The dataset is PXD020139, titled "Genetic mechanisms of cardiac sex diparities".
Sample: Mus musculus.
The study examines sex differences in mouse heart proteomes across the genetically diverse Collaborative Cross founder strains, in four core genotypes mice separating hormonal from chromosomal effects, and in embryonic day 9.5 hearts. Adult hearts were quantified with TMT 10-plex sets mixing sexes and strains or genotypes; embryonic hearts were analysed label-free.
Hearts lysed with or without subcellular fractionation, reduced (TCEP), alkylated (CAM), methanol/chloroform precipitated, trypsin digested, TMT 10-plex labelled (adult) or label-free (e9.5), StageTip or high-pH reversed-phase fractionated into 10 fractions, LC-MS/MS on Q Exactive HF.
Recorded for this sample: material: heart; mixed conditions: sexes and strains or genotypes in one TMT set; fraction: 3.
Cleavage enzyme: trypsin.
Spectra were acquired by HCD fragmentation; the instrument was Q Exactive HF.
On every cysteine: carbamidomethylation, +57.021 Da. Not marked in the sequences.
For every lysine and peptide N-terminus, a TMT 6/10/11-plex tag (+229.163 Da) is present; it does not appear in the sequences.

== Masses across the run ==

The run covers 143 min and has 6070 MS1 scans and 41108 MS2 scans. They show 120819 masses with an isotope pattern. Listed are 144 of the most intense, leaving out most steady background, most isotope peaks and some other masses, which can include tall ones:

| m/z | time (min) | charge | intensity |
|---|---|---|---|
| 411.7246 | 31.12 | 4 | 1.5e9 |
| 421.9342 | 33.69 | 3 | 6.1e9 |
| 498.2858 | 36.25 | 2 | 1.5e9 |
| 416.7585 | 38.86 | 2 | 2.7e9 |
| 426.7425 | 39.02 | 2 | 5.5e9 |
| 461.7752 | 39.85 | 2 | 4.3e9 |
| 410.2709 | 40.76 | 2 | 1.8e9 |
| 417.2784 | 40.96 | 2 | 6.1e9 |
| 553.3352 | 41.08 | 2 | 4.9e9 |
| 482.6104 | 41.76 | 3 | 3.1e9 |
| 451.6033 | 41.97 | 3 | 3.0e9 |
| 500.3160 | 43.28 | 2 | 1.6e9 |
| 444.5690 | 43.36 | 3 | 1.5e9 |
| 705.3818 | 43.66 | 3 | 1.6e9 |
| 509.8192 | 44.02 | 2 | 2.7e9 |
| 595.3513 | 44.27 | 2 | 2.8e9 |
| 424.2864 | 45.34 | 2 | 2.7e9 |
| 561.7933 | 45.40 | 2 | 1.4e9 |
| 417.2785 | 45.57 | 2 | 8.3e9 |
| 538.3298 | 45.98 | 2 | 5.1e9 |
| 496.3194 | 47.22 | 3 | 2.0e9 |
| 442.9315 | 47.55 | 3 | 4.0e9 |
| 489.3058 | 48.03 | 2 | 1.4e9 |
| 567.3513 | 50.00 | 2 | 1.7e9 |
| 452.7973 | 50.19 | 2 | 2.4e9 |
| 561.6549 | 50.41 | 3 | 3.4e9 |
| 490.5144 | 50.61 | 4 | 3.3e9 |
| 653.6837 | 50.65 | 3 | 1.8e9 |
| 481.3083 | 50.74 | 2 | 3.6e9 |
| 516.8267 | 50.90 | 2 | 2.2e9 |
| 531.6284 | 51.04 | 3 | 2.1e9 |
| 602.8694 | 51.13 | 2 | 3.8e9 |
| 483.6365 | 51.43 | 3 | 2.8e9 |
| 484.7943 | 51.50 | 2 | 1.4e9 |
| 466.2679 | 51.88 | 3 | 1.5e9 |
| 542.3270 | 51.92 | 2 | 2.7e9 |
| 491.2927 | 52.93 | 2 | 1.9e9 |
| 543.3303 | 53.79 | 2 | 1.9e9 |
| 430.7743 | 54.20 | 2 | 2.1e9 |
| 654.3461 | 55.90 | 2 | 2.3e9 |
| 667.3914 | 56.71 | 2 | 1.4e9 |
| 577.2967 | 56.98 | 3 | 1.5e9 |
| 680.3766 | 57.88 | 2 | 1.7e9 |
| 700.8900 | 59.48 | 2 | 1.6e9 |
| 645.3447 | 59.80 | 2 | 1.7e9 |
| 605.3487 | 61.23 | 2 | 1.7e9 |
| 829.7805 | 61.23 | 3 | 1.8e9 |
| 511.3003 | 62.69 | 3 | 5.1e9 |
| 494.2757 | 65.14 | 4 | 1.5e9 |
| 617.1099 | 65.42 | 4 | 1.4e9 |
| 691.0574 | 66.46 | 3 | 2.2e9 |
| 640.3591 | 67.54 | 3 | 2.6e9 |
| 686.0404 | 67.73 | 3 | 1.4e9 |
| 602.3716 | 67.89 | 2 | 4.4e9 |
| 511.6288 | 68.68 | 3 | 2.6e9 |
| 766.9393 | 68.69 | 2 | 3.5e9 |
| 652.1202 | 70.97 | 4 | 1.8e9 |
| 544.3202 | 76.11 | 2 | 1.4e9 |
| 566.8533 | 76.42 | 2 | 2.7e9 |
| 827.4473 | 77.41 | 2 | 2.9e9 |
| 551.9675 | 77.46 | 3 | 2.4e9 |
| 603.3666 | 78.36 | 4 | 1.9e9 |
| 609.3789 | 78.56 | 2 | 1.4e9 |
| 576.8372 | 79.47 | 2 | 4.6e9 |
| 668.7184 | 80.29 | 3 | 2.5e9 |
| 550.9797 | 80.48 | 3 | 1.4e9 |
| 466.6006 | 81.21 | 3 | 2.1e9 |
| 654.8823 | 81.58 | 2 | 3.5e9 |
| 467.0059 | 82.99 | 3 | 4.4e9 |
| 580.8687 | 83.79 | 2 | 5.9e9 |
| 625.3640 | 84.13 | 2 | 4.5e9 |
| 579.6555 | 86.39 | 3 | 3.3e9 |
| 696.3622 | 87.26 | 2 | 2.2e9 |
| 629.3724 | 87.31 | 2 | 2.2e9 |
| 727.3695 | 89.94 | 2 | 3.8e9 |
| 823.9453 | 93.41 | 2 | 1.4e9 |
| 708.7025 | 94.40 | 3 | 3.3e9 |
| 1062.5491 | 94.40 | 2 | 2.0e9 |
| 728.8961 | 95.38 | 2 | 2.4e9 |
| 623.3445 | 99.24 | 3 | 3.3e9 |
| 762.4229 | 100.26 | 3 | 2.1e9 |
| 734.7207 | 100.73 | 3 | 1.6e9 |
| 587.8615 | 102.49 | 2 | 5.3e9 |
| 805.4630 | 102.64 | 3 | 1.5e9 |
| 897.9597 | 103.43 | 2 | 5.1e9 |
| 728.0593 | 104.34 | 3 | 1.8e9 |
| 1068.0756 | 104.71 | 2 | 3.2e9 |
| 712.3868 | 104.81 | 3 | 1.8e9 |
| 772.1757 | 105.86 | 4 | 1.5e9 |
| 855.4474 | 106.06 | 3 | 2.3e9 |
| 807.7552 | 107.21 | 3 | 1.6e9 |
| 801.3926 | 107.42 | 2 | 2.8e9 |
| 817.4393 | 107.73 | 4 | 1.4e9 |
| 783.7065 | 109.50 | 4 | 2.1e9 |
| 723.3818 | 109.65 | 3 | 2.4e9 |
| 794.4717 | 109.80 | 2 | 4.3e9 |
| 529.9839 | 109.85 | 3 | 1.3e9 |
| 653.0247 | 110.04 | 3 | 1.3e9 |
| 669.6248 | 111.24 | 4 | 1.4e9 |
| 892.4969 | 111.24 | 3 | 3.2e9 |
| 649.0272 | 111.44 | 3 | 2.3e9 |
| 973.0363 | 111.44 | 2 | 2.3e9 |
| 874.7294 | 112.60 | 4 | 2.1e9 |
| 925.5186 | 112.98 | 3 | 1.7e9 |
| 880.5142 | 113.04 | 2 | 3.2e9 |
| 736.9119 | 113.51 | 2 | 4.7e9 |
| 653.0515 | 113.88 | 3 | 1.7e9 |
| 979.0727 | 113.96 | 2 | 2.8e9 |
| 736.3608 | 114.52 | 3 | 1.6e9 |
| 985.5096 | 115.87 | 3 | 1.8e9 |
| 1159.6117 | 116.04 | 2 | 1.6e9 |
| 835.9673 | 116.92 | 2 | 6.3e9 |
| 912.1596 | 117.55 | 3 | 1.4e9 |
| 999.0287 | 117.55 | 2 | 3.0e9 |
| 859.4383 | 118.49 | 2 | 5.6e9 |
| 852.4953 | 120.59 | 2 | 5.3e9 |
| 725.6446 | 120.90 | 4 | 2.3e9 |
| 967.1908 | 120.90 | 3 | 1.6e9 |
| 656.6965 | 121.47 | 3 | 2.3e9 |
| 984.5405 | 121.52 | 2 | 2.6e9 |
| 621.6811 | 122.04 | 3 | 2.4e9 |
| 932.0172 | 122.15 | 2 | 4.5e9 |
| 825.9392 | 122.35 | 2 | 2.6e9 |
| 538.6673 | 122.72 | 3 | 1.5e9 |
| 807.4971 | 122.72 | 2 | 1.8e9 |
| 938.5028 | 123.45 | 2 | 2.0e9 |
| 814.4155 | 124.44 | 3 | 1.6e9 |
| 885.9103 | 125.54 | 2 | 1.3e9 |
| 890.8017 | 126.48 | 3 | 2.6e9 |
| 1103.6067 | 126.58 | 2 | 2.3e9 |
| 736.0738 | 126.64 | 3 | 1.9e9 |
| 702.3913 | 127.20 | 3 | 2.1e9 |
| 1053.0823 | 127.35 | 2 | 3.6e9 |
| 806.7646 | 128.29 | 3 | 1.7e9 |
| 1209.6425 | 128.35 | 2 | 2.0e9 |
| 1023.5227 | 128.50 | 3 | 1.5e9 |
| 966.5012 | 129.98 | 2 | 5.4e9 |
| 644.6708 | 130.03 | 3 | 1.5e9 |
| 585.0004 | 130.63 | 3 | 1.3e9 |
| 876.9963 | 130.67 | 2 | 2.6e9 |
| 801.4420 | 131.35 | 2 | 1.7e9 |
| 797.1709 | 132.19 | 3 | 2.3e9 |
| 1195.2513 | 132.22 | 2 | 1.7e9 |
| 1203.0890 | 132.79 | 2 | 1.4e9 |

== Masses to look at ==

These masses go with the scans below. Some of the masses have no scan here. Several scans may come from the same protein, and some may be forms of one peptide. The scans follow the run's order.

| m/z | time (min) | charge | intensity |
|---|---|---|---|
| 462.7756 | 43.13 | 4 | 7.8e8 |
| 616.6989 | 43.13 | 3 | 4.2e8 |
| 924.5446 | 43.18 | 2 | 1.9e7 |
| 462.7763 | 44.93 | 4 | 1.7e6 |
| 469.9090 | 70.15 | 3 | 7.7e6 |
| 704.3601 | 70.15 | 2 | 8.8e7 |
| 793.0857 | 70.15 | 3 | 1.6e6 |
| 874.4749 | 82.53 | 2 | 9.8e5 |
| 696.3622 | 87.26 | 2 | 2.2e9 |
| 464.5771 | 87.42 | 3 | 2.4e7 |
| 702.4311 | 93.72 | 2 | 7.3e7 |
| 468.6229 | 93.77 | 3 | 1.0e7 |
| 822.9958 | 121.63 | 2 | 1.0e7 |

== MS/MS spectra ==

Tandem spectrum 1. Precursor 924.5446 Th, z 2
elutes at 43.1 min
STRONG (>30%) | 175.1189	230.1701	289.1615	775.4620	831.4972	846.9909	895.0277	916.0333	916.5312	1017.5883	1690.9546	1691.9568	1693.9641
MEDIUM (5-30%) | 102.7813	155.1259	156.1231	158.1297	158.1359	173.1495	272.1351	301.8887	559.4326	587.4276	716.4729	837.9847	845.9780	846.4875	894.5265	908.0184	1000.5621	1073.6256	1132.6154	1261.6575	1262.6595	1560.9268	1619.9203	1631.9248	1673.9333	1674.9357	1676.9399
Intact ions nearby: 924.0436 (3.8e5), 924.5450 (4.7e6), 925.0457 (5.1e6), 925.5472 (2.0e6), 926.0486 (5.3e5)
Proposed peptide: KEDIEKENR (prob. 99%)
Peak assignments:
m/z 175.1189: y1
m/z 230.1701: whole tag
m/z 272.1351: y2-NH3
m/z 289.1615: y2
m/z 559.4326: a1
m/z 587.4276: b1
m/z 716.4729: b2
m/z 775.4620: y4
m/z 831.4972: b3
m/z 916.0333: precursor-NH3^2
m/z 1000.5621: y6-NH3
m/z 1017.5883: y6
m/z 1073.6256: b5
m/z 1132.6154: y7
m/z 1261.6575: y8
m/z 1262.6595: y8 13C

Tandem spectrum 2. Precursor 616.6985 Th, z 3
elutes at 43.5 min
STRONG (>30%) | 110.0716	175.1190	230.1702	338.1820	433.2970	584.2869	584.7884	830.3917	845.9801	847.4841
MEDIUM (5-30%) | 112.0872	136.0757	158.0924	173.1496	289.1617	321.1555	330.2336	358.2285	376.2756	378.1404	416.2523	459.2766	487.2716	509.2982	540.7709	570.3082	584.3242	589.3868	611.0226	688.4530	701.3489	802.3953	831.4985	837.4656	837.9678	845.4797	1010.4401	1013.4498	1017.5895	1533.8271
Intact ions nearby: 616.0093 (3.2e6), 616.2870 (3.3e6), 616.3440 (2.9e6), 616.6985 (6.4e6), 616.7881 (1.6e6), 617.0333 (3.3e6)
The same neutral mass as scan 1, at another charge and at about the same time. Recurring here: scan 1's b3, y1, y2 and y6.
Proposed peptide: KEDIEKENR (prob. 90%)
Peak assignments:
m/z 112.0872: R-NH3 immonium
m/z 158.0924: y1-NH3
m/z 175.1190: y1
m/z 230.1702: whole tag
m/z 289.1617: y2
m/z 416.2523: b3^2
m/z 509.2982: y6^2
m/z 611.0226: precursor-NH3^3
m/z 831.4985: b3
m/z 1017.5895: y6

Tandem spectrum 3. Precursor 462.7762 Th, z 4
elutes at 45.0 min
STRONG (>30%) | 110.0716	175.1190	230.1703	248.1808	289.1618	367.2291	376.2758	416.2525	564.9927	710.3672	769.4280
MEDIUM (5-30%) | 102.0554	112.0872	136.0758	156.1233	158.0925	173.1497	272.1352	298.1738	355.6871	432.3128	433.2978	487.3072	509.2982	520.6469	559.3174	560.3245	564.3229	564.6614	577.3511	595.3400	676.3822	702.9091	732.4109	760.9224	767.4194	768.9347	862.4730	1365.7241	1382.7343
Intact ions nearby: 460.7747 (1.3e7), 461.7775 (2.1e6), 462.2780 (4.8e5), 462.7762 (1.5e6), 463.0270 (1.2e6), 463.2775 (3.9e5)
Same neutral mass as scan 2, in a different charge state, but 2 min later. Shared peaks include scan 2's b3^2, y1, y2 and y6^2.
Proposed peptide: KEDIEKENR (prob. 90%)
Peak assignments:
m/z 102.0554: E immonium
m/z 112.0872: R-NH3 immonium
m/z 158.0925: y1-NH3
m/z 175.1190: y1
m/z 230.1703: whole tag
m/z 272.1352: y2-NH3
m/z 289.1618: y2
m/z 416.2525: b3^2
m/z 509.2982: y6^2
m/z 520.6469: b7^3

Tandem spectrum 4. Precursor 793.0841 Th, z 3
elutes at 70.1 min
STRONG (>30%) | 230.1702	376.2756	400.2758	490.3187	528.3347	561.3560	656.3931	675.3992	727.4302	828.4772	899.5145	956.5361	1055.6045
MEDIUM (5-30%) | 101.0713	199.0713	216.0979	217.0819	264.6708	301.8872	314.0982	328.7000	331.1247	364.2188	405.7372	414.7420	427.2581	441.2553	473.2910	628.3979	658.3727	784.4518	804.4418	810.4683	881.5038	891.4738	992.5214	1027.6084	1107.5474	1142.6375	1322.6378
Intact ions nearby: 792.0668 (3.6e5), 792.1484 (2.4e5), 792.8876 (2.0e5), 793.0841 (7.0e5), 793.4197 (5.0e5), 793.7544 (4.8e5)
Proposed peptide: GIQQATAGVSQDTSENANK (prob. 99%)
Peak assignments:
m/z 101.0713: Q immonium
m/z 199.0713: int. DT-H2O
m/z 216.0979: int. SQ
m/z 217.0819: int. DT
m/z 230.1702: whole tag
m/z 331.1247: int. SQD
m/z 376.2756: y1
m/z 400.2758: b2
m/z 473.2910: y2-NH3
m/z 490.3187: y2
m/z 528.3347: b3
m/z 561.3560: y3
m/z 628.3979: a4
m/z 656.3931: b4
m/z 658.3727: y4-NH3
m/z 675.3992: y4
m/z 727.4302: b5
m/z 804.4418: y5
m/z 810.4683: b6-H2O
m/z 828.4772: b6
m/z 881.5038: b7-H2O
m/z 891.4738: y6
m/z 899.5145: b7
m/z 956.5361: b8
m/z 992.5214: y7
m/z 1027.6084: a9
m/z 1055.6045: b9
m/z 1107.5474: y8
m/z 1142.6375: b10
m/z 1322.6378: y10

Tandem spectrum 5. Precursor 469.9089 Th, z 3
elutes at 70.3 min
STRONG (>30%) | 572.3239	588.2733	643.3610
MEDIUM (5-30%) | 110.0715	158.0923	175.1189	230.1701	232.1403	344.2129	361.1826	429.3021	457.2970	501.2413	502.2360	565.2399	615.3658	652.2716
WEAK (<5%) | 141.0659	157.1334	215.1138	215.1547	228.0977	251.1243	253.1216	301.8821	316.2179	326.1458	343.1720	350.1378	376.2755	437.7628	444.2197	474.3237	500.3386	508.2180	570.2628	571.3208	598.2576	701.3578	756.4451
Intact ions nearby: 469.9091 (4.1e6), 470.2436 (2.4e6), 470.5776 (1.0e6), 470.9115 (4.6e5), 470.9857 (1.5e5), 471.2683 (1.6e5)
Proposed peptide: NIDALSGM[Oxidation]EGR (prob. 99%)
Peak assignments:
m/z 158.0923: y1-NH3
m/z 175.1189: y1
m/z 215.1138: y2-NH3
m/z 230.1701: whole tag
m/z 232.1403: y2
m/z 316.2179: a1
m/z 343.1720: y3-H2O
m/z 344.2129: b1
m/z 361.1826: y3
m/z 429.3021: a2
m/z 444.2197: y4-CH4SO
m/z 457.2970: b2
m/z 501.2413: y5-CH4SO
m/z 508.2180: y4
m/z 565.2399: y5
m/z 572.3239: b3
m/z 588.2733: y6-CH4SO
m/z 615.3658: a4
m/z 643.3610: b4
m/z 652.2716: y6
m/z 701.3578: y7-CH4SO
m/z 756.4451: b5

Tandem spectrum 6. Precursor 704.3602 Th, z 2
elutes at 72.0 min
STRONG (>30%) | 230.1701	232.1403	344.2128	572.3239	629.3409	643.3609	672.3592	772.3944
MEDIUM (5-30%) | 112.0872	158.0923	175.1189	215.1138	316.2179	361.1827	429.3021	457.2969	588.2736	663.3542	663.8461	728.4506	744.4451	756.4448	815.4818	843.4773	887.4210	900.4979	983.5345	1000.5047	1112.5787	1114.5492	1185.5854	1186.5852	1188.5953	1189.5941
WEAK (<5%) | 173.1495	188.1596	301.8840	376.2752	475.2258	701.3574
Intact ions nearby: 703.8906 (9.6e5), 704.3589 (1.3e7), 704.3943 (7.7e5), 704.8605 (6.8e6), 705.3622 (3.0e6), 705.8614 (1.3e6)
Same neutral mass as scan 5, at another charge, but 2 min later. Shared peaks include that scan's b1, b2, b3, b4, b5, y1, y2 and y3.
Proposed peptide: NIDALSGM[Oxidation]EGR (prob. 99%)
Peak assignments:
m/z 112.0872: R-NH3 immonium
m/z 158.0923: y1-NH3
m/z 175.1189: y1
m/z 215.1138: y2-NH3
m/z 230.1701: whole tag
m/z 232.1403: y2
m/z 316.2179: a1
m/z 344.2128: b1
m/z 361.1827: y3
m/z 429.3021: a2
m/z 457.2969: b2
m/z 572.3239: b3
m/z 588.2736: y6-CH4SO
m/z 643.3609: b4
m/z 672.3592: precursor-CH4SO^2
m/z 701.3574: y7-CH4SO
m/z 728.4506: a5
m/z 756.4448: b5
m/z 772.3944: y8-CH4SO
m/z 815.4818: a6
m/z 843.4773: b6
m/z 887.4210: y9-CH4SO
m/z 900.4979: b7
m/z 983.5345: b8-CH4SO
m/z 1000.5047: y10-CH4SO
m/z 1112.5787: b9-CH4SO

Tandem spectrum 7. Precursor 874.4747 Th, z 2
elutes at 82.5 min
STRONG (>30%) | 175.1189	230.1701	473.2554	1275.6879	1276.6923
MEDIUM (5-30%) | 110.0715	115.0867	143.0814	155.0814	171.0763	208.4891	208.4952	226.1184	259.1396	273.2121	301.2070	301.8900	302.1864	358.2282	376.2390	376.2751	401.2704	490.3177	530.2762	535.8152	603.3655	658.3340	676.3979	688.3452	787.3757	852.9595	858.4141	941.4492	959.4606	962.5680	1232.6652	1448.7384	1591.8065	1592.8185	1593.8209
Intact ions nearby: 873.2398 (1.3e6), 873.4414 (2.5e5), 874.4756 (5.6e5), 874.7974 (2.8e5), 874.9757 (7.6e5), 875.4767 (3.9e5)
Proposed peptide: AGN[Deamidated]GQEATITVTVTR (prob. 99%)
Peak assignments:
m/z 175.1189: y1
m/z 230.1701: whole tag
m/z 259.1396: y2-NH3
m/z 273.2121: a1
m/z 301.2070: b1
m/z 358.2282: b2
m/z 473.2554: b3
m/z 530.2762: b4
m/z 658.3340: b5
m/z 676.3979: y6
m/z 787.3757: b6
m/z 858.4141: b7
m/z 941.4492: b8-H2O
m/z 959.4606: b8
m/z 1275.6879: y12
m/z 1276.6923: y12 13C

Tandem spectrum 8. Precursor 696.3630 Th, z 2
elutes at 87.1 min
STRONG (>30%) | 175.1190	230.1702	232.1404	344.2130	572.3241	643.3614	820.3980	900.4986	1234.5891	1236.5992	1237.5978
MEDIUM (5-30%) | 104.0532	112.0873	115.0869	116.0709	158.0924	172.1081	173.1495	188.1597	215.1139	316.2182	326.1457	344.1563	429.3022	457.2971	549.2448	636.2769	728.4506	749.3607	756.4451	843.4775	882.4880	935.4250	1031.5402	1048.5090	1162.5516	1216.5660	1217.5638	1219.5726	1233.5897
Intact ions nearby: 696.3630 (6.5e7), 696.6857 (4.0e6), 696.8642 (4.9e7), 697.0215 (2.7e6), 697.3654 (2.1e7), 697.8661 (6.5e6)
Compared with scan 5, this peptide measures about 15.99 Da lighter. The peaks in common include that scan's b1, b2, b3, b4, b5, y1 and y2. Shifted by that mass: scan 5's y5 to 549.2448, y6 to 636.2769.
Proposed peptide: NIDALSGMEGR (prob. 99%)
Peak assignments:
m/z 104.0532: M immonium
m/z 112.0873: R-NH3 immonium
m/z 158.0924: y1-NH3
m/z 175.1190: y1
m/z 215.1139: y2-NH3
m/z 230.1702: whole tag
m/z 232.1404: y2
m/z 316.2182: a1
m/z 344.1563: y3-NH3
m/z 344.2130: b1
m/z 429.3022: a2
m/z 457.2971: b2
m/z 549.2448: y5
m/z 572.3241: b3
m/z 636.2769: y6
m/z 643.3614: b4
m/z 728.4506: a5
m/z 749.3607: y7
m/z 756.4451: b5
m/z 820.3980: y8
m/z 843.4775: b6
m/z 882.4880: b7-H2O
m/z 900.4986: b7
m/z 935.4250: y9
m/z 1031.5402: b8
m/z 1048.5090: y10

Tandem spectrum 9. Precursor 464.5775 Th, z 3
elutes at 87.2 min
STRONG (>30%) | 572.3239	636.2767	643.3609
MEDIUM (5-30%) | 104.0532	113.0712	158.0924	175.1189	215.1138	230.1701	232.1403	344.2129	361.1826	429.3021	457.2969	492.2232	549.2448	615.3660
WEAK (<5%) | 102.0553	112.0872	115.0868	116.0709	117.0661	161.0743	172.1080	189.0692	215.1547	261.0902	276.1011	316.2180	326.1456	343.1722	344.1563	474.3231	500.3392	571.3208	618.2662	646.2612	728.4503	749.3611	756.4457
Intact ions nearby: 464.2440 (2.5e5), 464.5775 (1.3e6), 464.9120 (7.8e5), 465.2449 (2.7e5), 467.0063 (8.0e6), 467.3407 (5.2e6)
Same neutral mass as scan 8, in a different charge state and at about the same time. Shared peaks include scan 8's b3, b4, b5, y1, y2, y5, y6 and y7.
Proposed peptide: NIDALSGMEGR (prob. 99%)
Peak assignments:
m/z 102.0553: E immonium
m/z 104.0532: M immonium
m/z 112.0872: R-NH3 immonium
m/z 158.0924: y1-NH3
m/z 161.0743: int. GM-CO
m/z 175.1189: y1
m/z 189.0692: int. GM
m/z 215.1138: y2-NH3
m/z 230.1701: whole tag
m/z 232.1403: y2
m/z 261.0902: int. ME
m/z 276.1011: int. SGM
m/z 316.2180: a1
m/z 343.1722: y3-H2O
m/z 344.1563: y3-NH3
m/z 344.2129: b1
m/z 361.1826: y3
m/z 429.3021: a2
m/z 457.2969: b2
m/z 492.2232: y4
m/z 549.2448: y5
m/z 572.3239: b3
m/z 615.3660: a4
m/z 618.2662: y6-H2O
m/z 636.2767: y6
m/z 643.3609: b4
m/z 728.4503: a5
m/z 749.3611: y7
m/z 756.4457: b5

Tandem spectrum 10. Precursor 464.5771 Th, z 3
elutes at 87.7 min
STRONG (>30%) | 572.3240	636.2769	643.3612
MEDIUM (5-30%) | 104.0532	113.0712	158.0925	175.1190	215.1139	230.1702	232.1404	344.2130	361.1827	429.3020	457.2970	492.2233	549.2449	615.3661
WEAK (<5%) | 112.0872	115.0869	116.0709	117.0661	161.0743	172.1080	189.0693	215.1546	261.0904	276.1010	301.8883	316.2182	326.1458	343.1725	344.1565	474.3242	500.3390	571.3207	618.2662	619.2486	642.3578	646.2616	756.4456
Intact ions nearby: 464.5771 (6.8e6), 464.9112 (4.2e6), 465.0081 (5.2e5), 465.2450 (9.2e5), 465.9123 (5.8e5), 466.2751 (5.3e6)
Same precursor as scan 9. Recurring here: scan 9's b4, b5, y1, y2, y3, y4, y5 and y6.
Proposed peptide: NIDALSGMEGR (prob. 99%)
Peak assignments:
m/z 104.0532: M immonium
m/z 112.0872: R-NH3 immonium
m/z 158.0925: y1-NH3
m/z 161.0743: int. GM-CO
m/z 175.1190: y1
m/z 189.0693: int. GM
m/z 215.1139: y2-NH3
m/z 230.1702: whole tag
m/z 232.1404: y2
m/z 261.0904: int. ME
m/z 276.1010: int. SGM
m/z 316.2182: a1
m/z 343.1725: y3-H2O
m/z 344.1565: y3-NH3
m/z 344.2130: b1
m/z 361.1827: y3
m/z 429.3020: a2
m/z 457.2970: b2
m/z 492.2233: y4
m/z 549.2449: y5
m/z 572.3240: b3
m/z 615.3661: a4
m/z 618.2662: y6-H2O
m/z 619.2486: y6-NH3
m/z 636.2769: y6
m/z 643.3612: b4
m/z 756.4456: b5

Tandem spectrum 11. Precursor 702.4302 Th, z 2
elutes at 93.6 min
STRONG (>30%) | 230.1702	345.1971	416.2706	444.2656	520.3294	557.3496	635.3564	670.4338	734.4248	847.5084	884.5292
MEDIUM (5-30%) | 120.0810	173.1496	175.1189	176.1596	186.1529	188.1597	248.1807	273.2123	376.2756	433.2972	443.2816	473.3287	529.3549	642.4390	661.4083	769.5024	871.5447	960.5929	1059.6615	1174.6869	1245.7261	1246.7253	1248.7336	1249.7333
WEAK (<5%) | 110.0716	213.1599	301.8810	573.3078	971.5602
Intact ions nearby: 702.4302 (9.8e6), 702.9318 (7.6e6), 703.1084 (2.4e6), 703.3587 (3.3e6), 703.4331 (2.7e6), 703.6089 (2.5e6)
Proposed peptide: DVIIVDSGK (prob. 99%)
Peak assignments:
m/z 213.1599: int. VI
m/z 230.1702: whole tag
m/z 345.1971: b1
m/z 376.2756: y1
m/z 416.2706: a2
m/z 433.2972: y2
m/z 444.2656: b2
m/z 520.3294: y3
m/z 529.3549: a3
m/z 557.3496: b3
m/z 635.3564: y4
m/z 642.4390: a4
m/z 670.4338: b4
m/z 734.4248: y5
m/z 769.5024: b5
m/z 847.5084: y6
m/z 884.5292: b6
m/z 960.5929: y7
m/z 971.5602: b7
m/z 1059.6615: y8

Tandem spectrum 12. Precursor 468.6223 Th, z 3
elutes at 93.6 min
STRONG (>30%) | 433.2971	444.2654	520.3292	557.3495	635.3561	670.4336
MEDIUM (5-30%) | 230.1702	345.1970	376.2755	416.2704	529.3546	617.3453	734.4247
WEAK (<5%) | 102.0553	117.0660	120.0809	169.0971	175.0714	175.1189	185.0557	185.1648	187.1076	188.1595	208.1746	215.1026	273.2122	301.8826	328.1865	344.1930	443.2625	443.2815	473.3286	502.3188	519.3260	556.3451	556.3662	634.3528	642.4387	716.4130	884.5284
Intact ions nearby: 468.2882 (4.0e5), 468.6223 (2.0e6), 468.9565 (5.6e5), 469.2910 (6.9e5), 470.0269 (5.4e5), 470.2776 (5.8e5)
Same neutral mass as scan 11, in a different charge state and at about the same time. The peaks in common include that scan's b3, b4, b6, y1, y2, y3, y4 and y5.
Proposed peptide: DVIIVDSGK (prob. 99%)
Peak assignments:
m/z 187.1076: int. VD-CO
m/z 215.1026: int. VD
m/z 230.1702: whole tag
m/z 328.1865: int. IVD
m/z 345.1970: b1
m/z 376.2755: y1
m/z 416.2704: a2
m/z 433.2971: y2
m/z 444.2654: b2
m/z 502.3188: y3-H2O
m/z 520.3292: y3
m/z 529.3546: a3
m/z 557.3495: b3
m/z 617.3453: y4-H2O
m/z 635.3561: y4
m/z 642.4387: a4
m/z 670.4336: b4
m/z 716.4130: y5-H2O
m/z 734.4247: y5
m/z 884.5284: b6

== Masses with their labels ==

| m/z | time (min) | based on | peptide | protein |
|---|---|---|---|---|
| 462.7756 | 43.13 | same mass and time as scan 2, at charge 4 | KEDIEKENR | Tnni3 |
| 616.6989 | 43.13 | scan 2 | KEDIEKENR | Tnni3 |
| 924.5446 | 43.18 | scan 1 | KEDIEKENR | Tnni3 |
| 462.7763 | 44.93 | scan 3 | KEDIEKENR | Tnni3 |
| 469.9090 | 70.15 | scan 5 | NIDALSGM[Oxidation]EGR | Tnni3 |
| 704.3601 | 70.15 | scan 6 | NIDALSGM[Oxidation]EGR | Tnni3 |
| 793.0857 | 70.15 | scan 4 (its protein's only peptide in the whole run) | GIQQATAGVSQDTSENANK | Nr3c1 (rests on one peptide) |
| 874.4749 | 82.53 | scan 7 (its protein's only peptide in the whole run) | AGN[Deamidated]GQEATITVTVTR | Hspg2 (rests on one peptide) |
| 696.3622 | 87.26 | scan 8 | NIDALSGMEGR | Tnni3 |
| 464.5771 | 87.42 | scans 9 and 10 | NIDALSGMEGR | Tnni3 |
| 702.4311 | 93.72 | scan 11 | DVIIVDSGK | Ppib |
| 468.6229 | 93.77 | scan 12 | DVIIVDSGK | Ppib |
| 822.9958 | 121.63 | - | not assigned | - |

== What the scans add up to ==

- Scans 1, 2, 3, 5, 6, 8, 9 and 10: 2 peptides of Troponin I, cardiac muscle (Tnni3, P48787). These scans cover residues 179-187 and 195-205 of its 211 residues.